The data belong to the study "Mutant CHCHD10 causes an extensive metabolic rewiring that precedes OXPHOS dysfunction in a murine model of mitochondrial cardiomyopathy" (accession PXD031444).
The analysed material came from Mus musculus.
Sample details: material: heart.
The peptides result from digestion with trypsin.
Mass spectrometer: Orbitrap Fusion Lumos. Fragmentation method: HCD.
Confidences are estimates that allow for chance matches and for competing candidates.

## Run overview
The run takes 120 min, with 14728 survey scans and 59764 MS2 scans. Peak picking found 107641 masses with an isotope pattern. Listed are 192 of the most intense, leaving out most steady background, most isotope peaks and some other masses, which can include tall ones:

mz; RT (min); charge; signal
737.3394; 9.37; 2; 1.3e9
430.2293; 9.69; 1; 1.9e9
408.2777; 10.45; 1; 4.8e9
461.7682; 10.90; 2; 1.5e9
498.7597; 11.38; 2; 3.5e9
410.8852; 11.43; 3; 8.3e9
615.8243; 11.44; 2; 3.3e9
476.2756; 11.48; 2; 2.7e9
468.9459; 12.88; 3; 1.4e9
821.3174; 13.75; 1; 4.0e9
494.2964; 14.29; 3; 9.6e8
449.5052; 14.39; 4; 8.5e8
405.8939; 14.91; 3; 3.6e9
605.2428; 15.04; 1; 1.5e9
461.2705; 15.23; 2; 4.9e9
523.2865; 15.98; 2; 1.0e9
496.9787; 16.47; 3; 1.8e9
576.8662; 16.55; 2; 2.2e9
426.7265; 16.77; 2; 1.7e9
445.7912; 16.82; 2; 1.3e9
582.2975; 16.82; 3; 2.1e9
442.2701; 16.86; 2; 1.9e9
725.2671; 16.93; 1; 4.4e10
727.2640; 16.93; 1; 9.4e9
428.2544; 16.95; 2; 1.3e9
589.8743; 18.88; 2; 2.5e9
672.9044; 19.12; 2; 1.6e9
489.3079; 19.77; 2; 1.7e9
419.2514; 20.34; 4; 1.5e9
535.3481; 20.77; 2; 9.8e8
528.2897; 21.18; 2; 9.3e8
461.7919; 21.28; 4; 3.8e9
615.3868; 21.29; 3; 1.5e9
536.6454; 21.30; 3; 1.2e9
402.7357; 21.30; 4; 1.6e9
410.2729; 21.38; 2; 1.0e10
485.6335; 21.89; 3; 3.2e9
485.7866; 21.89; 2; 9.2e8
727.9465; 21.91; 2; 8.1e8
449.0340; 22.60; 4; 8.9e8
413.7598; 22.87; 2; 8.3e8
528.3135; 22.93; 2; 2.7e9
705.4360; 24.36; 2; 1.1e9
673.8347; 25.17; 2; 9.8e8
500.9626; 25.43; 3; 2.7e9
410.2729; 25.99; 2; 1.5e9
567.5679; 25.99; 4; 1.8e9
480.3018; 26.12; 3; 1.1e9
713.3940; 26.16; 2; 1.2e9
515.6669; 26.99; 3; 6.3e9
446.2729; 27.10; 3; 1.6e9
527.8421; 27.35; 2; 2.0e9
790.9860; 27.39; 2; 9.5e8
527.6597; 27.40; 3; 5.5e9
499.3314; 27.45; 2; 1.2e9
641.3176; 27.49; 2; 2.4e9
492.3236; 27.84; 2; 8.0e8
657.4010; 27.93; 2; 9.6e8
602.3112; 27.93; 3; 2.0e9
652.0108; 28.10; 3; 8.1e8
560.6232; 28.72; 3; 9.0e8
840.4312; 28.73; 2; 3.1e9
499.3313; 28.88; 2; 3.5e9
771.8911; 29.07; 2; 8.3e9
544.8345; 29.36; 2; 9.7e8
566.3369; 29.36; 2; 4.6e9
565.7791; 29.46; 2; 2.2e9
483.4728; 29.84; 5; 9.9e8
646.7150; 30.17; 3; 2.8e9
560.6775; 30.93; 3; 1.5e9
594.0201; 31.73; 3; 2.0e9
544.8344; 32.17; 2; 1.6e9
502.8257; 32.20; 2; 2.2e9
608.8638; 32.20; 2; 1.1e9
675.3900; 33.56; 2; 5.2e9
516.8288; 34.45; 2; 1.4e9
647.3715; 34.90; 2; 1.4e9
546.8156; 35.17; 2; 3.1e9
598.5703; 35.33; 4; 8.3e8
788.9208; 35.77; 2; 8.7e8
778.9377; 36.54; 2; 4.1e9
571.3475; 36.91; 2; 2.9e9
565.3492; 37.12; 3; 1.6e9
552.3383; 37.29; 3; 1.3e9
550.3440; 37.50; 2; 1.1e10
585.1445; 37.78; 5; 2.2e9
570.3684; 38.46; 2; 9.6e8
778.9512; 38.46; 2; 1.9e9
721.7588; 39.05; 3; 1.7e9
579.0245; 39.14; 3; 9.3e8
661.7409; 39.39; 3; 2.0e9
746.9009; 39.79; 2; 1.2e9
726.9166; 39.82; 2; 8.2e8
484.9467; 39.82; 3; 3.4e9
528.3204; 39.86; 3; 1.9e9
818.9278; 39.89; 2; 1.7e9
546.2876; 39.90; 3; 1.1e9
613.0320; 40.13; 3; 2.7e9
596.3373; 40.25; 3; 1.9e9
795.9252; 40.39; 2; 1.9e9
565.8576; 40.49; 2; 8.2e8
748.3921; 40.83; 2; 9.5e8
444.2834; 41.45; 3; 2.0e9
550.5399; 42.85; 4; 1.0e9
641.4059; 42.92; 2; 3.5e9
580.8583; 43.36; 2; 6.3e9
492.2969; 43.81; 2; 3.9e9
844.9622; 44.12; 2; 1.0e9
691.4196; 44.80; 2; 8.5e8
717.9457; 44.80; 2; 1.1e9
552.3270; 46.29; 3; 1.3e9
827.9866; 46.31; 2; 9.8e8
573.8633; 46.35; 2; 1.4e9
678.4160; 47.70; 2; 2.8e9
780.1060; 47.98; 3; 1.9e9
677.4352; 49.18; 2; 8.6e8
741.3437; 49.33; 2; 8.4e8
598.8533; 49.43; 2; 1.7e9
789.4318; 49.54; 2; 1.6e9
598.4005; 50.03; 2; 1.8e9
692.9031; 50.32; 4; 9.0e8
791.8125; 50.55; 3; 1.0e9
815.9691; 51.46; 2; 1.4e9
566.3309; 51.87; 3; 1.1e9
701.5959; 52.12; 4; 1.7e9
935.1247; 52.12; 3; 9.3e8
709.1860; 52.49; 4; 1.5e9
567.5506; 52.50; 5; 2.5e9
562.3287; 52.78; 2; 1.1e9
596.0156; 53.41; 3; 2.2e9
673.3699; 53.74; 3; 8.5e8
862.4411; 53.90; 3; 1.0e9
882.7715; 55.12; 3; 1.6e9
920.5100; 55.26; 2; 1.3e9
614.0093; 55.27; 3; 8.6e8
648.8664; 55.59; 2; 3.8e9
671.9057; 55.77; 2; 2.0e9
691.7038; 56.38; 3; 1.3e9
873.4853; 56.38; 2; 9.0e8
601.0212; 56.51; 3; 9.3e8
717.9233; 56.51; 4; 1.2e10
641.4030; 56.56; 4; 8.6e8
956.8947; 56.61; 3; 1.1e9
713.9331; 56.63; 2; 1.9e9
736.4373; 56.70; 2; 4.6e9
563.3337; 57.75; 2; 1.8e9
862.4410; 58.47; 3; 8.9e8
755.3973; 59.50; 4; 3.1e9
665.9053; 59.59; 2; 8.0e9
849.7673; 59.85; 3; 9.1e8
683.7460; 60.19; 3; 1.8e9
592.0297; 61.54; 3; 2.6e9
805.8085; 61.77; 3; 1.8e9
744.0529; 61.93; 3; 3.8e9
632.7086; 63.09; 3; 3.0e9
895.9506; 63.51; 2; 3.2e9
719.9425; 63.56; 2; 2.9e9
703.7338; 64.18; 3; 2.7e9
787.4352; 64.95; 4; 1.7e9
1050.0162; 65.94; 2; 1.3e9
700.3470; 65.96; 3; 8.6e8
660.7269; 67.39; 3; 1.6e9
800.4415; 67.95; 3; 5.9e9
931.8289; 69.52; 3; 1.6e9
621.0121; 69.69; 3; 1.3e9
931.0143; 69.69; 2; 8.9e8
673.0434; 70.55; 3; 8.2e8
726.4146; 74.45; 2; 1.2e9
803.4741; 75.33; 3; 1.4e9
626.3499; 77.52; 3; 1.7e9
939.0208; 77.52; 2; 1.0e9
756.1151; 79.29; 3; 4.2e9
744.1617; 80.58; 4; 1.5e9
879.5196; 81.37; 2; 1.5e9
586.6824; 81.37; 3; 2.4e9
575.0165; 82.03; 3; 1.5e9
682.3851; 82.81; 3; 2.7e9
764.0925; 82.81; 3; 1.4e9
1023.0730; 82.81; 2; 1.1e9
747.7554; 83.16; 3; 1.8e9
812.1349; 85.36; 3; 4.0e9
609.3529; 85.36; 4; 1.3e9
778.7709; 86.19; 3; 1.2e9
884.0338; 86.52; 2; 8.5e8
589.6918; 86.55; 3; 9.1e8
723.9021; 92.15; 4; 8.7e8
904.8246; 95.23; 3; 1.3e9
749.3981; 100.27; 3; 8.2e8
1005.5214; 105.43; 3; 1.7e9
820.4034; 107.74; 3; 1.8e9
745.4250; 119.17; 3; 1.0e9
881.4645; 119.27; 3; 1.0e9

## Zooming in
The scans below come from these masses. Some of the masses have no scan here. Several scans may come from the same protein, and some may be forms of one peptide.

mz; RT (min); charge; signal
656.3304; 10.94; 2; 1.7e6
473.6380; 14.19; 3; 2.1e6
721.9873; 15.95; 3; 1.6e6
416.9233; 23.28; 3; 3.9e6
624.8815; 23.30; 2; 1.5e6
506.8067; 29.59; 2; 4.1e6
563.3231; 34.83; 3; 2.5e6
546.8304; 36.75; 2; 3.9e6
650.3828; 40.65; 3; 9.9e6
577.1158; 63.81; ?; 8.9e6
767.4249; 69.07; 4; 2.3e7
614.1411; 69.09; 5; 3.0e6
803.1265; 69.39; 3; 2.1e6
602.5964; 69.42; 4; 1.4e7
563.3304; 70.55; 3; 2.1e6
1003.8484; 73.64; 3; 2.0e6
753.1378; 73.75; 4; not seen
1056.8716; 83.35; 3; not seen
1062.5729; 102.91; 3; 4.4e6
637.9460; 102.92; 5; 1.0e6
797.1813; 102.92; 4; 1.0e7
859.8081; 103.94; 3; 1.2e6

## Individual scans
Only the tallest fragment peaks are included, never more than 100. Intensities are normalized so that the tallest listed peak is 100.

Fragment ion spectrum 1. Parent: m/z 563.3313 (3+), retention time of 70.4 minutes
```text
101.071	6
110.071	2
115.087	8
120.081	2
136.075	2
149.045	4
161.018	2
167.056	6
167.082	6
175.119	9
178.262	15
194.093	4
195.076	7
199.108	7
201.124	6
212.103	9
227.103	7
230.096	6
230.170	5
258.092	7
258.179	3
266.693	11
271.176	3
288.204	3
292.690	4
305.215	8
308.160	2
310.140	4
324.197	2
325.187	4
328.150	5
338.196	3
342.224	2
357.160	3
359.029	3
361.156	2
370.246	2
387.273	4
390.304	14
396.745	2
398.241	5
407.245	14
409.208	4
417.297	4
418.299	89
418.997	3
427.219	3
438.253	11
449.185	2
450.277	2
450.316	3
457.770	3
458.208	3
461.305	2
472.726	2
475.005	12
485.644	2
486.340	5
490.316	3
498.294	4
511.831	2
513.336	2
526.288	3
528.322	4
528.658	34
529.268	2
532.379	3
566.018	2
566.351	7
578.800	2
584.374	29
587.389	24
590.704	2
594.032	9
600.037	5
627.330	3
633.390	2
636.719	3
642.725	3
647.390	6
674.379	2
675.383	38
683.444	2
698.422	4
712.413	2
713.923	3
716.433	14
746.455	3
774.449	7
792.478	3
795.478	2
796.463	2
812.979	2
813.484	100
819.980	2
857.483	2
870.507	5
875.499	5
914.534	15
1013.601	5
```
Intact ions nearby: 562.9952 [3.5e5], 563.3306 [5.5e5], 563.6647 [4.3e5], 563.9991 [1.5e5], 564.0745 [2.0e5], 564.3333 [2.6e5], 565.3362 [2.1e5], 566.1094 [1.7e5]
Best match: (+304.21)-IPC(+57.02)VTPETVVIR [0.99]
From: Ankyrin-1 (Ank1, Q02357)
Annotated peaks:
175.119	y1
199.108	int TP
201.124	int VT
227.103	int PE
230.096	int PC(+57.02)-CO
258.092	int PC(+57.02)
271.176	y2-NH3
288.204	y2
305.215	cleaved tag
310.140	int TPE-H2O
328.150	int TPE
357.160	int PC(+57.02)V
361.156	int C(+57.02)VT
370.246	y3-NH3
387.273	y3
390.304	a1
398.241	y7-H2O^2+
407.245	y7^2+
418.299	b1
427.219	int VTPE
457.770	y8^2+
458.208	int PC(+57.02)VT
486.340	y4
498.294	y9-H2O^2+
526.288	int PETVV
587.389	y5
627.330	y11-NH3^2+
647.390	a3
675.383	b3
698.422	y6-H2O
716.433	y6
746.455	a4
774.449	b4
795.478	y7-H2O
796.463	y7-NH3
813.484	y7
857.483	b5-H2O
875.499	b5
914.534	y8
1013.601	y9

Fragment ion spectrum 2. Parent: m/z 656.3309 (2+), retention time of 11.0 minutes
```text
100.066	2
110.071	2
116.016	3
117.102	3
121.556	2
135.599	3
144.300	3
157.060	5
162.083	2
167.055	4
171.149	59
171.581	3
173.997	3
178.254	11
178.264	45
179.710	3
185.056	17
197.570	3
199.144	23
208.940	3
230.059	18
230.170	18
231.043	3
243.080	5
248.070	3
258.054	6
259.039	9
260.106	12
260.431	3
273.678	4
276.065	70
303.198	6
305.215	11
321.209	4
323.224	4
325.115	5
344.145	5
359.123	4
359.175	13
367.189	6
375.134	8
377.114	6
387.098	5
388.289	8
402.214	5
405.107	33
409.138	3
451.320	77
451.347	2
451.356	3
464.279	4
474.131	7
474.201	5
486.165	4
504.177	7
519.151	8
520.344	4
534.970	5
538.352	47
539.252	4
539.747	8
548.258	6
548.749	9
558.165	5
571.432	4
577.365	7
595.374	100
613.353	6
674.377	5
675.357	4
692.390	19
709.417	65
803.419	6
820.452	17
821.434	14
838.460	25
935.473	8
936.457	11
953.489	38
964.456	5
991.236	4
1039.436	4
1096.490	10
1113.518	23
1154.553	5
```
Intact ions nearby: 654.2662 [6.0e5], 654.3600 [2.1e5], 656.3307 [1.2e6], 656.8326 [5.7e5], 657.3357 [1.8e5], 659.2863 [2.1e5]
Best match: VVC(+57.02)DENGSK(+304.21) [0.99]
From: Polyadenylate-binding protein (Pabpc4, Q6PHQ9)
Annotated peaks:
171.149	a2
199.144	b2
248.070	int C(+57.02)D-CO
260.106	int VC(+57.02)
276.065	int C(+57.02)D
305.215	cleaved tag
359.123	int DEN
359.175	b3
375.134	int VC(+57.02)D
387.098	int C(+57.02)DE-H2O
405.107	int C(+57.02)DE
451.320	y1
474.201	b4
504.177	int VC(+57.02)DE
519.151	int C(+57.02)DEN
520.344	y2-H2O
538.352	y2
548.258	y7-H2O^2+
548.749	y7-NH3^2+
577.365	y3-H2O
595.374	y3
692.390	y4-NH3
709.417	y4
820.452	y5-H2O
821.434	y5-NH3
838.460	y5
935.473	y6-H2O
936.457	y6-NH3
953.489	y6
1096.490	y7-NH3
1113.518	y7

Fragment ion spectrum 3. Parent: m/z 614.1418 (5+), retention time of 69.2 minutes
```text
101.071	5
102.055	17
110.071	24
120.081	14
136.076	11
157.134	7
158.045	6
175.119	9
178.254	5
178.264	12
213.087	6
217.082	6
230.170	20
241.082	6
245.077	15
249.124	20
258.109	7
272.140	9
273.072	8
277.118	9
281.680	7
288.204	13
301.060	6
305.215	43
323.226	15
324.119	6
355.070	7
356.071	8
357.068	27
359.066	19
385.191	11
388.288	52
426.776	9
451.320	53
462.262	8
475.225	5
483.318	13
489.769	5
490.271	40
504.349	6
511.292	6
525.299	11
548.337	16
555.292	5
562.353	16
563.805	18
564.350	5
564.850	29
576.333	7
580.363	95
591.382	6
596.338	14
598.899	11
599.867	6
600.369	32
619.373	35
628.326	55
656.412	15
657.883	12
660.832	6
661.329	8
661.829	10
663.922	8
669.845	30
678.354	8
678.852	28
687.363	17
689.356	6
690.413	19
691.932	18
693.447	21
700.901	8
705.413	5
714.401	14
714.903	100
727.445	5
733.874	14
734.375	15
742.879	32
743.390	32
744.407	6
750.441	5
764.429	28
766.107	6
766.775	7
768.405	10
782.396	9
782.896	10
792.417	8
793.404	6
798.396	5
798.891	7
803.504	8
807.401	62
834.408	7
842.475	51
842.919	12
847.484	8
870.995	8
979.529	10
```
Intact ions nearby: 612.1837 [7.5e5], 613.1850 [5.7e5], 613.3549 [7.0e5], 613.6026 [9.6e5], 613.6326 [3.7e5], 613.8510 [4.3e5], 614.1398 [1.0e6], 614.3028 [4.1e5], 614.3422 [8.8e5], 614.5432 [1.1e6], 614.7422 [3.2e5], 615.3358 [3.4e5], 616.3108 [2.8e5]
Best match: (+304.21)-GYAFVHFETQEAADK(+304.21)AIEK(+304.21) [0.99]
From: Polyadenylate-binding protein (Pabpc4, Q6PHQ9)
Annotated peaks:
101.071	immonium Q
102.055	immonium E
110.071	immonium H
120.081	immonium F
136.076	immonium Y
249.124	int FE-CO
258.109	int QE
277.118	int FE
281.680	y2-H2O^2+
305.215	cleaved tag
451.320	y1
490.271	b6^2+
504.349	int K(+304.21)A
525.299	b2
548.337	int DK(+304.21)
562.353	y2-H2O
563.805	b7^2+
580.363	y2
596.338	b3
598.899	y5^2+
619.373	int ADK(+304.21)
628.326	b8^2+
656.412	y6^2+
669.845	b9-H2O^2+
678.852	b9^2+
690.413	int AADK(+304.21)
691.932	y7^2+
693.447	y3
727.445	y8^2+
733.874	b10-H2O^2+
734.375	b10-H2O^2+ isotope
742.879	b10^2+
768.405	b15^3+
798.396	b11-H2O^2+
798.891	b11-NH3^2+
807.401	b11^2+
834.408	b12-NH3^2+
842.475	b5
842.919	b12^2+
847.484	y10-NH3^2+
979.529	b6

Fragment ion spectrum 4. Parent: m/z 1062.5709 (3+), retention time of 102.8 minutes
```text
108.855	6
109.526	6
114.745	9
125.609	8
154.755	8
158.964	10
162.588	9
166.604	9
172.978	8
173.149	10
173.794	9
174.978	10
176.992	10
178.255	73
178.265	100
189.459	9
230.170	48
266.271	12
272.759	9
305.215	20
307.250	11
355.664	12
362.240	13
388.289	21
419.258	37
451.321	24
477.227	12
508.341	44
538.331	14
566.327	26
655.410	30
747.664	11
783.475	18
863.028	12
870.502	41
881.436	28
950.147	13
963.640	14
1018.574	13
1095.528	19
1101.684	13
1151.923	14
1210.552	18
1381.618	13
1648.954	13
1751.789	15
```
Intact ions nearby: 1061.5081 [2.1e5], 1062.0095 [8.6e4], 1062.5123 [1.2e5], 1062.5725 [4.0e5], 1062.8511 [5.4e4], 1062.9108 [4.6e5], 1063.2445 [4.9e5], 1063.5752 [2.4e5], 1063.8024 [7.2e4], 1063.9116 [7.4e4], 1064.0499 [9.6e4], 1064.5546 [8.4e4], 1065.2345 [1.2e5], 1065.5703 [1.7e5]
Best match: (+304.21)-NFGEEVDDGNLK(+304.21)ELFSQFGK(+304.21) [0.99]
From: Polyadenylate-binding protein (Pabpc4, Q6PHQ9)
Annotated peaks:
305.215	cleaved tag
419.258	b1
451.321	y1
508.341	y2
538.331	a2
566.327	b2
655.410	y3
783.475	y4
870.502	y5
881.436	b5
1095.528	b7
1210.552	b8
1381.618	b10

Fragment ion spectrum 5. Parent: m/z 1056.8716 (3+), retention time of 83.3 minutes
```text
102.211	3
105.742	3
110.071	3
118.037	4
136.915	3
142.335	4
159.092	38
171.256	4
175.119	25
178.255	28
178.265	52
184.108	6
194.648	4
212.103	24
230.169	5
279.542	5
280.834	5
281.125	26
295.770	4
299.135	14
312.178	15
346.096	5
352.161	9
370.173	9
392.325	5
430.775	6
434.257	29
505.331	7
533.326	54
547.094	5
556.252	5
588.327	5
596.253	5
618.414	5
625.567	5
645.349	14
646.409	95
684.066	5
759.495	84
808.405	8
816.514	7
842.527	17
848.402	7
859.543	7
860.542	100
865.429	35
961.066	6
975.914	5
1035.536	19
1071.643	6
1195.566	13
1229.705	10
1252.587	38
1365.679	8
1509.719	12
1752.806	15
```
Best match: (+304.21)-EVIITPNSAWGGEGSLGC(+57.02)GIGYGYLHR isolated at M+1 [0.99]
From: Golgi reassembly-stacking protein 2 (Gorasp2, Q99JX3)
Annotated peaks:
110.071	immonium H
159.092	immonium W
175.119	y1
184.108	int PN-CO
212.103	int PN
281.125	int PNS-H2O
299.135	int PNS
312.178	y2
370.173	int PNSA
434.257	b1
505.331	a2
533.326	b2
556.252	int PNSAW
588.327	y4
618.414	a3
645.349	y5
646.409	b3
759.495	b4
808.405	y6
842.527	b5-H2O
848.402	y16^2+
860.542	b5
865.429	y7
1035.536	y9
1071.643	b7
1195.566	y10
1229.705	b9
1252.587	y11
1365.679	y12
1509.719	y14
1752.806	y17

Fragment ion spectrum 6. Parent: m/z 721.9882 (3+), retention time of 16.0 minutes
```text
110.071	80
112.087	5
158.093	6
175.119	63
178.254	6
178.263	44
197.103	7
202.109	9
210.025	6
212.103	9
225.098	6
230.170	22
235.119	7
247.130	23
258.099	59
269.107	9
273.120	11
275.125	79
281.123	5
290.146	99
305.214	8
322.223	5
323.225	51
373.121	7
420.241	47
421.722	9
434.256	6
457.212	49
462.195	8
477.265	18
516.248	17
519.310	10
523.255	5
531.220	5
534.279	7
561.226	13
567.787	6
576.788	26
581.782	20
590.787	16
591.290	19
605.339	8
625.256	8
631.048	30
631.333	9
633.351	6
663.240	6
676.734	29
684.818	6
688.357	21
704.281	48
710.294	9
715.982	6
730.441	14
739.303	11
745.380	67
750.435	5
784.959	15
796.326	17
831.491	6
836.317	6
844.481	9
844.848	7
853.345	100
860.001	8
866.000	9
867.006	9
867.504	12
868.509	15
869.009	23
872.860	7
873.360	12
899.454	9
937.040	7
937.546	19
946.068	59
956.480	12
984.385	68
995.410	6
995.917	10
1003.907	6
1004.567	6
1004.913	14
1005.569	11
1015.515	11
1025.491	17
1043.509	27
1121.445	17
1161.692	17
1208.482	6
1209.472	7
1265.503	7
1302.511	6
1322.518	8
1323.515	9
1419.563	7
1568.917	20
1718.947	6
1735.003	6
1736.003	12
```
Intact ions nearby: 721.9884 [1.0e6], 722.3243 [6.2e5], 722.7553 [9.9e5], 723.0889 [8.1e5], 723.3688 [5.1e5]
Best match: (+304.21)-DGPGGGPGGSHMGGNYGDDR [0.99]
From: RNA-binding protein FUS (Fus, P56959)
Annotated peaks:
110.071	immonium H
112.087	immonium R-NH3
158.093	y1-NH3
175.119	y1
197.103	int SH-CO
212.103	int GPG
225.098	int SH
269.107	int HM
273.120	y2-NH3
290.146	y2
305.214	cleaved tag
420.241	b1
462.195	y4
477.265	b2
561.226	y10^2+
581.782	b11-H2O^2+
590.787	b11^2+
591.290	b11^2+ isotope
625.256	y5
631.333	b4
684.818	b13^2+
688.357	b5
710.294	y14^2+
715.982	precursor-H2O^3+
739.303	y6
745.380	b6
796.326	y7
836.317	y8-NH3
853.345	y8
872.860	y19^2+
873.360	y19^2+ isotope
899.454	b8
956.480	b9
984.385	y9
1015.515	a10
1025.491	b10-H2O
1043.509	b10
1121.445	y10
1208.482	y11
1265.503	y12
1322.518	y13
1323.515	y13 isotope
1419.563	y14

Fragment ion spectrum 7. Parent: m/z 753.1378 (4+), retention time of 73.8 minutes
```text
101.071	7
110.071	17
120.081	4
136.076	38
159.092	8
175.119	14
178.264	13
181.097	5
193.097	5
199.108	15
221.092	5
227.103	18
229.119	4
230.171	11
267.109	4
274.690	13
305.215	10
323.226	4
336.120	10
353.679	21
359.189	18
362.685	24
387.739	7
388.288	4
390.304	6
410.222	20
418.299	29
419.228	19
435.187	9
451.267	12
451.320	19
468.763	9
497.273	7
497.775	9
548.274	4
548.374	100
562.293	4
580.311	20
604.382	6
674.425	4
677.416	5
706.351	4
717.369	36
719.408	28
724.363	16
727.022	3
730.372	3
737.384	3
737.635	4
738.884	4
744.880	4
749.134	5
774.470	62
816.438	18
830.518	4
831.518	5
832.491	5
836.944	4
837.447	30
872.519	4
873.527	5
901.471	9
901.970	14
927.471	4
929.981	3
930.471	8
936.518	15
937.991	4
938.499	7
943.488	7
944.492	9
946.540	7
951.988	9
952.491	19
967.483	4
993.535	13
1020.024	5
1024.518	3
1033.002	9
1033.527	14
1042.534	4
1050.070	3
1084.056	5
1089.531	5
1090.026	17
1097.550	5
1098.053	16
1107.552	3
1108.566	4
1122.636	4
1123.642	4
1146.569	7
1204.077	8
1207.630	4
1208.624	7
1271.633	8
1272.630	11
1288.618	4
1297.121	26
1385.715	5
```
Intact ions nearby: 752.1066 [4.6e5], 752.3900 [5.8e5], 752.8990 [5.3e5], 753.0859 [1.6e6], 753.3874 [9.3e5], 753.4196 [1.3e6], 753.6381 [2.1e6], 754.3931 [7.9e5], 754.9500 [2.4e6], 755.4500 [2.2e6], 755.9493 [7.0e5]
Best match: (+304.21)-IWDLNMENRPVETYQVHEYLR [0.99]
From: Serine/threonine-protein phosphatase 2A 55 kDa regulatory subunit B alpha isoform (Ppp2r2a, Q6P1F6)
Annotated peaks:
101.071	immonium Q
110.071	immonium H
136.076	immonium Y
159.092	immonium W
175.119	y1
305.215	cleaved tag
359.189	y5^2+
390.304	a1
418.299	b1
451.267	y3
562.293	y4-H2O
580.311	y4
604.382	b2
717.369	y5
719.408	b3
730.372	b9-NH3^2+
738.884	b9^2+
816.438	y6
832.491	b4
836.944	b11^2+
901.471	b12^2+
901.970	b12^2+ isotope
927.471	y7-NH3
943.488	b13-NH3^2+
944.492	y7
946.540	b5
951.988	b13^2+
952.491	b13^2+ isotope
1024.518	b14-H2O^2+
1033.527	b14^2+
1089.531	y17^2+
1097.550	b15^2+
1107.552	y8
1208.624	y9
1271.633	b18-NH3^2+
Apparently also in the isolation window: (+304.21)-GM(+15.99)NTLVGYDLVPEPK(+304.21) [z=3] - y1 451.320, y2 548.374, y3 677.416, b4 724.363, y4 774.470, b5 837.447, b6 936.518, b7 993.535

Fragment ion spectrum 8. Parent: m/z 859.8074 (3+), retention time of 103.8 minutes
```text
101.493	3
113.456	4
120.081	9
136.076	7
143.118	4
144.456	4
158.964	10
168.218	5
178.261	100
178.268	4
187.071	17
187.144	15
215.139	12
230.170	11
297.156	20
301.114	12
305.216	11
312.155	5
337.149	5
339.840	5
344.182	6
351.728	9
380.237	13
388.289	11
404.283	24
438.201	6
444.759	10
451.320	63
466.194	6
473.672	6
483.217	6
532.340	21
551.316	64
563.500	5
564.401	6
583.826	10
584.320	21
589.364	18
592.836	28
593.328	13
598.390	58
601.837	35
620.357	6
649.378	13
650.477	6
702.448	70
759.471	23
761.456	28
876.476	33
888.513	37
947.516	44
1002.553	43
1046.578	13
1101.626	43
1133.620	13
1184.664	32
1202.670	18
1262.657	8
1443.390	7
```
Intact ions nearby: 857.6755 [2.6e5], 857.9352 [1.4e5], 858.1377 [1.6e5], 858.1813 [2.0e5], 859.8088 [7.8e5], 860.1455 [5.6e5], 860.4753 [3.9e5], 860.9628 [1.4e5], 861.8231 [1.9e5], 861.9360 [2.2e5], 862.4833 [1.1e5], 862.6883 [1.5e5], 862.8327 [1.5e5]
Best match: (+304.21)-VQGLGENVTIESVADYFK(+304.21) [0.99]
From: RNA-binding protein FUS (Fus, P56959)
Annotated peaks:
120.081	immonium F
136.076	immonium Y
187.071	int GE
187.144	int TI-CO
215.139	int TI
301.114	int GEN
305.216	cleaved tag
344.182	int TIE
404.283	b1
451.320	y1
532.340	b2
589.364	b3
598.390	y2
702.448	b4
759.471	b5
761.456	y3
876.476	y4
888.513	b6
947.516	y5
1002.553	b7
1046.578	y6
1101.626	b8
1133.620	y7
1184.664	b9-H2O
1202.670	b9
1262.657	y8

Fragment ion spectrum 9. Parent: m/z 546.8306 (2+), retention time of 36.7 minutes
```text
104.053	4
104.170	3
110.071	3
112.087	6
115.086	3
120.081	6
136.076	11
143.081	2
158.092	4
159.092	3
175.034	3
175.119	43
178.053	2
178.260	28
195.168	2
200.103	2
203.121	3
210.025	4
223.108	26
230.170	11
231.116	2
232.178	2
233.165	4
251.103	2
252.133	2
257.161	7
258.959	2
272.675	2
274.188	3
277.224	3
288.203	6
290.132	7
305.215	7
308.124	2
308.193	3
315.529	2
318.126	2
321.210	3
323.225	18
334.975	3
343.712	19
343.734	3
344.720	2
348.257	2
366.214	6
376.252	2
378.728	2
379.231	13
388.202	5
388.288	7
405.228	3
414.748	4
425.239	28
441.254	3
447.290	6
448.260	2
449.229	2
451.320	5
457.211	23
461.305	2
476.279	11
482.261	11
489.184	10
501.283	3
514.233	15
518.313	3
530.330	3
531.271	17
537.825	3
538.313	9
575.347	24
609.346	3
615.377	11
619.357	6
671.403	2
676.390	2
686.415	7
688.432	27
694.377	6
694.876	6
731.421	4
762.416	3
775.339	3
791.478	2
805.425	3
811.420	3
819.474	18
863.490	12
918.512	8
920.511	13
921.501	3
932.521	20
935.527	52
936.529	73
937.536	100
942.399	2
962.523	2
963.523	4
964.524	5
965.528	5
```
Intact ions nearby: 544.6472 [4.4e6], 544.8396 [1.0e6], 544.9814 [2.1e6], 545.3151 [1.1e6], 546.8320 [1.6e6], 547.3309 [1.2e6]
Best match: (+304.21)-GNVIMVR [0.99]
From: Ankyrin-1 (Ank1, Q02357)
Annotated peaks:
104.053	immonium M
112.087	immonium R-NH3
158.092	y1-NH3
175.119	y1
257.161	y2-NH3
274.188	y2
305.215	cleaved tag
366.214	y6^2+
388.202	y3-NH3
405.228	y3
476.279	b2
501.283	y4-NH3
518.313	y4
537.825	precursor-H2O^2+
538.313	precursor-NH3^2+
575.347	b3
671.403	b4-NH3
688.432	b4
731.421	y6
791.478	a5
819.474	b5

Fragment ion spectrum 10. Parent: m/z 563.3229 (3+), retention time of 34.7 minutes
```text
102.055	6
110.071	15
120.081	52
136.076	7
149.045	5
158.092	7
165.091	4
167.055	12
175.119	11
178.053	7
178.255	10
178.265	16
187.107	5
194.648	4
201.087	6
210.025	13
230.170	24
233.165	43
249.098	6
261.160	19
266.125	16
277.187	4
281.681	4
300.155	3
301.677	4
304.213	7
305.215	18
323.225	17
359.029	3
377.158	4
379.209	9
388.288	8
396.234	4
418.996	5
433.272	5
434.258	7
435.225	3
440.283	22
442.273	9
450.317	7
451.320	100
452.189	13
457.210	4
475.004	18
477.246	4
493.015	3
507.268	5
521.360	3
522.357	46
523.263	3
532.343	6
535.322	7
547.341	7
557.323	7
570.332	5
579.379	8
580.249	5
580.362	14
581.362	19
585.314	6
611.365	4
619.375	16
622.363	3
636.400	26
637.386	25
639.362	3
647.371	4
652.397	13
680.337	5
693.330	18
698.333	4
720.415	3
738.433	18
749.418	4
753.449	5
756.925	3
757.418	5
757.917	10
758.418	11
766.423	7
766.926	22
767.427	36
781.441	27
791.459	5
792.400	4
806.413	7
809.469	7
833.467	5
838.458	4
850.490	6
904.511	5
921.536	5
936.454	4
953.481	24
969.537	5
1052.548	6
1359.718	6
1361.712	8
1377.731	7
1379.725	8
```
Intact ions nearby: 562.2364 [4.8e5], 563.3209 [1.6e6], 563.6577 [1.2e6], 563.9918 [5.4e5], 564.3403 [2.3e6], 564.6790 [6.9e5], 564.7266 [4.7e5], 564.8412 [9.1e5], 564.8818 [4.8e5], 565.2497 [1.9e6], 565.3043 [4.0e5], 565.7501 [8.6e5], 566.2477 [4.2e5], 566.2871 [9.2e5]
Best match: FLLQHQADVNAK(+304.21) [0.99]
From: Ankyrin-1 (Ank1, Q02357)
Annotated peaks:
110.071	immonium H
120.081	immonium F
233.165	a2
261.160	b2
305.215	cleaved tag
379.209	int LQH
451.320	y1
452.189	int HQAD
477.246	b8^2+
507.268	int LQHQ
522.357	y2
585.314	y8-NH3^2+
611.365	a5
619.375	y3-NH3
636.400	y3
639.362	b5
767.427	b6
833.467	y5-NH3
838.458	b7
850.490	y5
904.511	y6-NH3
921.536	y6
936.454	b8-NH3
953.481	b8
1052.548	b9

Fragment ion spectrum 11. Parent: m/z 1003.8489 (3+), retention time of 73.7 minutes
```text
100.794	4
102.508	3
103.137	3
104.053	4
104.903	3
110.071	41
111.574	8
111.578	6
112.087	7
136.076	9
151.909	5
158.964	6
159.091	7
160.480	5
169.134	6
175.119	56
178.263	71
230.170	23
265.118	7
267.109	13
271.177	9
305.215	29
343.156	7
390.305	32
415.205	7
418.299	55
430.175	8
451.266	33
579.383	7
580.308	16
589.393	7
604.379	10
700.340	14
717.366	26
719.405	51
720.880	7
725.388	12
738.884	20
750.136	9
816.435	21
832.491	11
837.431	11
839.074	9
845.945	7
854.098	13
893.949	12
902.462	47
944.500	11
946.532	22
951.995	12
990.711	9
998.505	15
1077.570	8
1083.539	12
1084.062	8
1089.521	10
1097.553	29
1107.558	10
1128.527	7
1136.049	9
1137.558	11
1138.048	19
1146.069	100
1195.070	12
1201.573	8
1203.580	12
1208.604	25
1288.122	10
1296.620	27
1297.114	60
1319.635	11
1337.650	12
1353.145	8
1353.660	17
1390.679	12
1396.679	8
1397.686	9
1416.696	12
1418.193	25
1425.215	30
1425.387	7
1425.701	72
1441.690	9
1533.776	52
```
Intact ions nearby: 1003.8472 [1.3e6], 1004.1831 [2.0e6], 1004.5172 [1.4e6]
The same neutral mass as scan 7, at another charge and at about the same time. The peaks in common include scan 7's y3, y4, y5, y6, y7, y8, y9 and y17^2+.
Best match: (+304.21)-IWDLNMENRPVETYQVHEYLR [0.99]
From: Serine/threonine-protein phosphatase 2A 55 kDa regulatory subunit B alpha isoform (Ppp2r2a, Q6P1F6)
Annotated peaks:
104.053	immonium M
110.071	immonium H
112.087	immonium R-NH3
136.076	immonium Y
159.091	immonium W
175.119	y1
265.118	int TY
267.109	int HE
271.177	y2-NH3
305.215	cleaved tag
390.305	a1
418.299	b1
430.175	int HEY
451.266	y3
580.308	y4
604.379	b2
700.340	y5-NH3
717.366	y5
719.405	b3
738.884	b9^2+
816.435	y6
832.491	b4
893.949	y14-NH3^2+
902.462	y14^2+
944.500	y7
946.532	b5
951.995	b13^2+
1077.570	b6
1089.521	y17^2+
1097.553	b15^2+
1107.558	y8
1137.558	y18-NH3^2+
1146.069	y18^2+
1195.070	y19-NH3^2+
1203.580	y19^2+
1208.604	y9
1288.122	y20-NH3^2+
1296.620	y20^2+
1297.114	y20^2+ isotope
1319.635	y10-H2O
1337.650	y10
1353.145	b19-NH3^2+
1418.193	b20^2+
1533.776	y12

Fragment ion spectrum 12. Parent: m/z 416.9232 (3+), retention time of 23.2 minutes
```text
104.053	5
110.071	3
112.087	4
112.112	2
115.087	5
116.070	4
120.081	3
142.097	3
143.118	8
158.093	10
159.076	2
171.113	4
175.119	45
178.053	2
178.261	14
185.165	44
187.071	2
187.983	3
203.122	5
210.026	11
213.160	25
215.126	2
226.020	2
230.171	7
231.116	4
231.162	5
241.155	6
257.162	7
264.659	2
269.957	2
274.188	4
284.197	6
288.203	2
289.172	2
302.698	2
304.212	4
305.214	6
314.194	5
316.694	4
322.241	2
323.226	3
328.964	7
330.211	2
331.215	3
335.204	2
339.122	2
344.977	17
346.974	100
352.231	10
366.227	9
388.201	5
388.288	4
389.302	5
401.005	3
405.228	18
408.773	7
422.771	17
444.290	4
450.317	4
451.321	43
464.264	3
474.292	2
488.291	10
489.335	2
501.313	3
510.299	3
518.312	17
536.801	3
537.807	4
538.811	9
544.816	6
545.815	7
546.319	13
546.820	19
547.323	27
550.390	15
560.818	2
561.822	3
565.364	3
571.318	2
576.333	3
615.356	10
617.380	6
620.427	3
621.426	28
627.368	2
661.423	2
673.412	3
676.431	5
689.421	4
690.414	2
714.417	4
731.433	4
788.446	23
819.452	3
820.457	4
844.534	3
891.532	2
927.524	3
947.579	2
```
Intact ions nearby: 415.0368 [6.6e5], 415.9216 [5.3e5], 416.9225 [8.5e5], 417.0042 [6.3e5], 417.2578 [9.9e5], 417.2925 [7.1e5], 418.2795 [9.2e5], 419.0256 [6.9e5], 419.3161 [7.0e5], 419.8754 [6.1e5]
Against scan 9, the neutral mass is about 156.10 Da heavier. Shared peaks include scan 9's y1, y2, y3 and y4. Shifted by that mass: scan 9's b4 to 844.534 (b5 here).
Best match: (+304.21)-RGNVIMVR [0.99]
From: Ankyrin-1 (Ank1, Q02357)
Annotated peaks:
104.053	immonium M
112.087	immonium R-NH3
158.093	y1-NH3
175.119	y1
231.162	b1^2+
257.162	y2-NH3
274.188	y2
305.214	cleaved tag
316.694	b3^2+
366.227	b4^2+
388.201	y3-NH3
405.228	y3
422.771	b5^2+
488.291	b6^2+
501.313	b2-NH3
518.312	y4
615.356	b3-NH3
617.380	y5
714.417	b4-NH3
788.446	y7
844.534	b5

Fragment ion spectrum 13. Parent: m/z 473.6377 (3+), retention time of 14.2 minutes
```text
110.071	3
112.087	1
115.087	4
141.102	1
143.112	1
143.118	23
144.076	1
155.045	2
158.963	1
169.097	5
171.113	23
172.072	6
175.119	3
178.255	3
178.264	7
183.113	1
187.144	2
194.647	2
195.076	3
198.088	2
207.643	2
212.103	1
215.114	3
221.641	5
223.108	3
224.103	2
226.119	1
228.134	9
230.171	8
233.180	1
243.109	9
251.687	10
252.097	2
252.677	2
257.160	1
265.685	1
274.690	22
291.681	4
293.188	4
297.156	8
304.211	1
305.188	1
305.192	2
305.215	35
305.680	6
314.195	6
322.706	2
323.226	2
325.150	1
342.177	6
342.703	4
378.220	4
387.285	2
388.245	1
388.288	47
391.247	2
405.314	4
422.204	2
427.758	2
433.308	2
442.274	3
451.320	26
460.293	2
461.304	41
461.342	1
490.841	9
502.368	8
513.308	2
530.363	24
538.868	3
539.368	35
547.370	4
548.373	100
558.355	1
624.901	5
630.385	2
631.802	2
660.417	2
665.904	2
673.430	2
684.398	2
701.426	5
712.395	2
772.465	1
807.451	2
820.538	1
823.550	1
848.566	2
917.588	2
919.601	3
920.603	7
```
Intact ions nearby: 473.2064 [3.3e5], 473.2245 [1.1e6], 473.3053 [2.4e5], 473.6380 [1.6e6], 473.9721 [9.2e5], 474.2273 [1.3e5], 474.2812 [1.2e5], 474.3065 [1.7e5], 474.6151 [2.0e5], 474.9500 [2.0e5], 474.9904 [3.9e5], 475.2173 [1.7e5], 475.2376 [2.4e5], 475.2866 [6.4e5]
Best match: VAGNPK(+304.21)PK(+304.21) [0.99]
From: Palladin (Palld, Q9ET54)
Annotated peaks:
143.118	a2
144.076	int GN-CO
171.113	b2
172.072	int GN
212.103	int NP
228.134	b3
243.109	int AGN
274.690	y2^2+
305.215	cleaved tag
325.150	b4-NH3
342.177	b4
422.204	b5-NH3
427.758	b6-NH3^2+
433.308	y1-H2O
451.320	y1
490.841	y3^2+
530.363	y2-H2O
539.368	y4^2+
548.373	y2
624.901	y6^2+
660.417	y7^2+
701.426	int GNPK(+304.21)

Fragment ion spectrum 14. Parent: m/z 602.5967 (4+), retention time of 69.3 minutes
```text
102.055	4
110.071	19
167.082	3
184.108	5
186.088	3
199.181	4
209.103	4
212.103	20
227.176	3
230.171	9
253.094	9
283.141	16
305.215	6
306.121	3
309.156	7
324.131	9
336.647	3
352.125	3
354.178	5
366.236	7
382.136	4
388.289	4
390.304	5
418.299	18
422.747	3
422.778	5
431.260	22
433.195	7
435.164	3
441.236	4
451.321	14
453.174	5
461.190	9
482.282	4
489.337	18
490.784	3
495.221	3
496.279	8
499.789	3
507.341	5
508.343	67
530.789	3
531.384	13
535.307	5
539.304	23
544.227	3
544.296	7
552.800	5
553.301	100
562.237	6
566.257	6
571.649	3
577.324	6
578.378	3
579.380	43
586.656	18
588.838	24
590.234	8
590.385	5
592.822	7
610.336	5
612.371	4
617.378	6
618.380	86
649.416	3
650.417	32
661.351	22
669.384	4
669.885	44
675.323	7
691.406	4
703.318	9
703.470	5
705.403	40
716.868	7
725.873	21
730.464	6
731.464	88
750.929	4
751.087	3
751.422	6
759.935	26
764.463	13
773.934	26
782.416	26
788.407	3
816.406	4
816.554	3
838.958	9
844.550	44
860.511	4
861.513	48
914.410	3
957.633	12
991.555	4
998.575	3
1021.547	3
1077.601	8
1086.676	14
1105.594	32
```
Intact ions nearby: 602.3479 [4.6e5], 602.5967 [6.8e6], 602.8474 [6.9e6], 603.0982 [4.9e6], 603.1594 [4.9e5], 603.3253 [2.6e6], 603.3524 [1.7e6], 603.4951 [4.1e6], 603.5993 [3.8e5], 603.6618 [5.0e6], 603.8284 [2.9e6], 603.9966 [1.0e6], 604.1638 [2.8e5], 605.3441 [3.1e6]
Best match: (+304.21)-LAELLLEHDAHPNAAGK(+304.21) [0.99]
From: Ankyrin-1 (Ank1, Q02357)
Annotated peaks:
102.055	immonium E
110.071	immonium H
184.108	int PN-CO
186.088	int NA
199.181	int LL-CO
209.103	int AH
212.103	int PN
227.176	int LL
253.094	int HD
283.141	int PNA
305.215	cleaved tag
324.131	int HDA
354.178	int PNAA
382.136	int EHD
390.304	a1
418.299	b1
422.747	y6-NH3^2+
431.260	y6^2+
441.236	y10^3+
451.321	y1
453.174	int EHDA
461.190	int HDAH
489.337	b2
495.221	int LEHD
499.789	y7^2+
508.343	y2
535.307	y8^2+
579.380	y3
586.656	b13^3+
590.385	a3
592.822	y9^2+
610.336	b14^3+
612.371	b8^2+
618.380	b3
650.417	y4
661.351	y10^2+
669.885	b9^2+
703.470	a4
705.403	b10^2+
716.868	y11-H2O^2+
725.873	y11^2+
731.464	b4
764.463	y5
773.934	b11^2+
782.416	y12^2+
816.554	a5
838.958	y13^2+
844.550	b5
861.513	y6
957.633	b6
998.575	y7
1086.676	b7

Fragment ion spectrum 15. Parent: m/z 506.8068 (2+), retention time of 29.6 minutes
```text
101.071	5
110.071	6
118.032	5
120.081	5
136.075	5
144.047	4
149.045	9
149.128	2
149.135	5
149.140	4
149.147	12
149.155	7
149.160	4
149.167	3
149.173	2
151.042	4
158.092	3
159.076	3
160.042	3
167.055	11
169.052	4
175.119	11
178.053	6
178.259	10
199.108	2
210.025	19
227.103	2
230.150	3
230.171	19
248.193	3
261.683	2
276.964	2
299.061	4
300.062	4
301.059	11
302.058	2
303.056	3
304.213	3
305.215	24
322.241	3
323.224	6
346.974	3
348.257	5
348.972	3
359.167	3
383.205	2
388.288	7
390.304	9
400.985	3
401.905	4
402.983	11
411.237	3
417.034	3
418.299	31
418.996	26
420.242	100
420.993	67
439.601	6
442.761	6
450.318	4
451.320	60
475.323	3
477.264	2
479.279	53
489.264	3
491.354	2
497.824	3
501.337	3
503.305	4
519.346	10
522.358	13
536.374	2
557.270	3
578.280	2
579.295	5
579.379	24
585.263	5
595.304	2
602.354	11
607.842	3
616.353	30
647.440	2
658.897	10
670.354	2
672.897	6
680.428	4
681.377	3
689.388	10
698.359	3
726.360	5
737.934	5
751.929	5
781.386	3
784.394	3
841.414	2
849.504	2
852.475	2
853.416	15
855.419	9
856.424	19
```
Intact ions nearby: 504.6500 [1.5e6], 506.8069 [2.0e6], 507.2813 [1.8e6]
Best match: not identified

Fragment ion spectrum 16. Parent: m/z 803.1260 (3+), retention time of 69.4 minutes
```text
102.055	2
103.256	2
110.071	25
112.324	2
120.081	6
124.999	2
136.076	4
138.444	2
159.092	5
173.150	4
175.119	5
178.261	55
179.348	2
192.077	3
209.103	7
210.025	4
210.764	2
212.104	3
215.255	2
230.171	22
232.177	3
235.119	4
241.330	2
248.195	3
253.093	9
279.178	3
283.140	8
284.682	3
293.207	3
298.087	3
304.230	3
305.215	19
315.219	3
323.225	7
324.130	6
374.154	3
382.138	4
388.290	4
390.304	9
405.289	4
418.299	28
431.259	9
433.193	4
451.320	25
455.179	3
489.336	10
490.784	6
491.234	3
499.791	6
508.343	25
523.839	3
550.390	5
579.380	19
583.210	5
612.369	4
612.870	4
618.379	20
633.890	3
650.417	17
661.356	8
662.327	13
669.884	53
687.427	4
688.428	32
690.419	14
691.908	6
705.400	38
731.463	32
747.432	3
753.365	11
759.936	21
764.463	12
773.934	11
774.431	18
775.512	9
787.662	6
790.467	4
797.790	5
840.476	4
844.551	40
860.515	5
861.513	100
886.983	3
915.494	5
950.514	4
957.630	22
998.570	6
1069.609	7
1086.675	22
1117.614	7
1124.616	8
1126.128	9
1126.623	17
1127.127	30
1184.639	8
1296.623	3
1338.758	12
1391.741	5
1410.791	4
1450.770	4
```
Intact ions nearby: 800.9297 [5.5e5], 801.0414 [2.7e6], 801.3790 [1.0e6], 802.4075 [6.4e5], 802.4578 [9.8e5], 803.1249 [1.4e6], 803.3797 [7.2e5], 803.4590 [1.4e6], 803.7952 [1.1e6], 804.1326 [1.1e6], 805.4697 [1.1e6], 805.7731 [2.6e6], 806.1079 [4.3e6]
The same neutral mass as scan 14, in a different charge state and at about the same time. Shared peaks include scan 14's y3, y4, y5, y6, y6^2+, y7, y7^2+ and y10^2+.
Best match: (+304.21)-LAELLLEHDAHPNAAGK(+304.21) [0.99]
From: Ankyrin-1 (Ank1, Q02357)
Annotated peaks:
102.055	immonium E
110.071	immonium H
209.103	int AH
212.104	int PN
235.119	int HP
253.093	int HD
283.140	int PNA
305.215	cleaved tag
324.130	int HDA
382.138	int EHD
390.304	a1
418.299	b1
431.259	y6^2+
451.320	y1
489.336	b2
499.791	y7^2+
508.343	y2
579.380	y3
612.369	b8^2+
612.870	b8^2+ isotope
618.379	b3
650.417	y4
661.356	y10^2+
669.884	b9^2+
705.400	b10^2+
731.463	b4
747.432	y5-NH3
764.463	y5
773.934	b11^2+
774.431	b11^2+ isotope
844.551	b5
861.513	y6
886.983	y14-NH3^2+
950.514	b15^2+
957.630	b6
998.570	y7
1069.609	y8
1086.675	b7
1184.639	y9
1338.758	b9

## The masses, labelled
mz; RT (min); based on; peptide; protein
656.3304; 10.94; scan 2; VVC(+57.02)DENGSK(+304.21); Pabpc4
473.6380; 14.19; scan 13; VAGNPK(+304.21)PK(+304.21); Palld
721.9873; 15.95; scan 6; (+304.21)-DGPGGGPGGSHMGGNYGDDR; Fus
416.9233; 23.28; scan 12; (+304.21)-RGNVIMVR; Ank1
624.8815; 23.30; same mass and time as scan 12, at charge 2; (+304.21)-RGNVIMVR; Ank1
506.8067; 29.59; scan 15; not assigned; -
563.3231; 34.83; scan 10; FLLQHQADVNAK(+304.21); Ank1
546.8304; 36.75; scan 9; (+304.21)-GNVIMVR; Ank1
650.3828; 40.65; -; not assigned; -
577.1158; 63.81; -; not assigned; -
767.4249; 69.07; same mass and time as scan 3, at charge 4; (+304.21)-GYAFVHFETQEAADK(+304.21)AIEK(+304.21); Pabpc4
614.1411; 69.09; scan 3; (+304.21)-GYAFVHFETQEAADK(+304.21)AIEK(+304.21); Pabpc4
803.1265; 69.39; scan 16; (+304.21)-LAELLLEHDAHPNAAGK(+304.21); Ank1
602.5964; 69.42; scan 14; (+304.21)-LAELLLEHDAHPNAAGK(+304.21); Ank1
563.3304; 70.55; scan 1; (+304.21)-IPC(+57.02)VTPETVVIR; Ank1
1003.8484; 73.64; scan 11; (+304.21)-IWDLNMENRPVETYQVHEYLR; Ppp2r2a
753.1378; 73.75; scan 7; (+304.21)-IWDLNMENRPVETYQVHEYLR; Ppp2r2a
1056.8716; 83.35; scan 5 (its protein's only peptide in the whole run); (+304.21)-EVIITPNSAWGGEGSLGC(+57.02)GIGYGYLHR isolated at M+1; Gorasp2 (rests on one peptide)
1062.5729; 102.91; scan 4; (+304.21)-NFGEEVDDGNLK(+304.21)ELFSQFGK(+304.21); Pabpc4
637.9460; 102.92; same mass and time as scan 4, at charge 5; (+304.21)-NFGEEVDDGNLK(+304.21)ELFSQFGK(+304.21); Pabpc4
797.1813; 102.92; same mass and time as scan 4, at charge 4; (+304.21)-NFGEEVDDGNLK(+304.21)ELFSQFGK(+304.21); Pabpc4
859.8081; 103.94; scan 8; (+304.21)-VQGLGENVTIESVADYFK(+304.21); Fus

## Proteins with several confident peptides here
- Scans 1, 9, 10, 12, 14 and 16: 5 peptides of Ankyrin-1 (Ank1, Q02357). These scans cover residues 245-252, 547-563, 715-726 and 858-869 of its 1862 residues.
- Scans 2, 3 and 4: 3 peptides of Polyadenylate-binding protein (Pabpc4, Q6PHQ9). These scans cover residues 130-157 and 197-216 of its 660 residues.
- Scans 6 and 8: 2 peptides of RNA-binding protein FUS (Fus, P56959). These scans cover residues 282-299 and 446-465 of its 518 residues.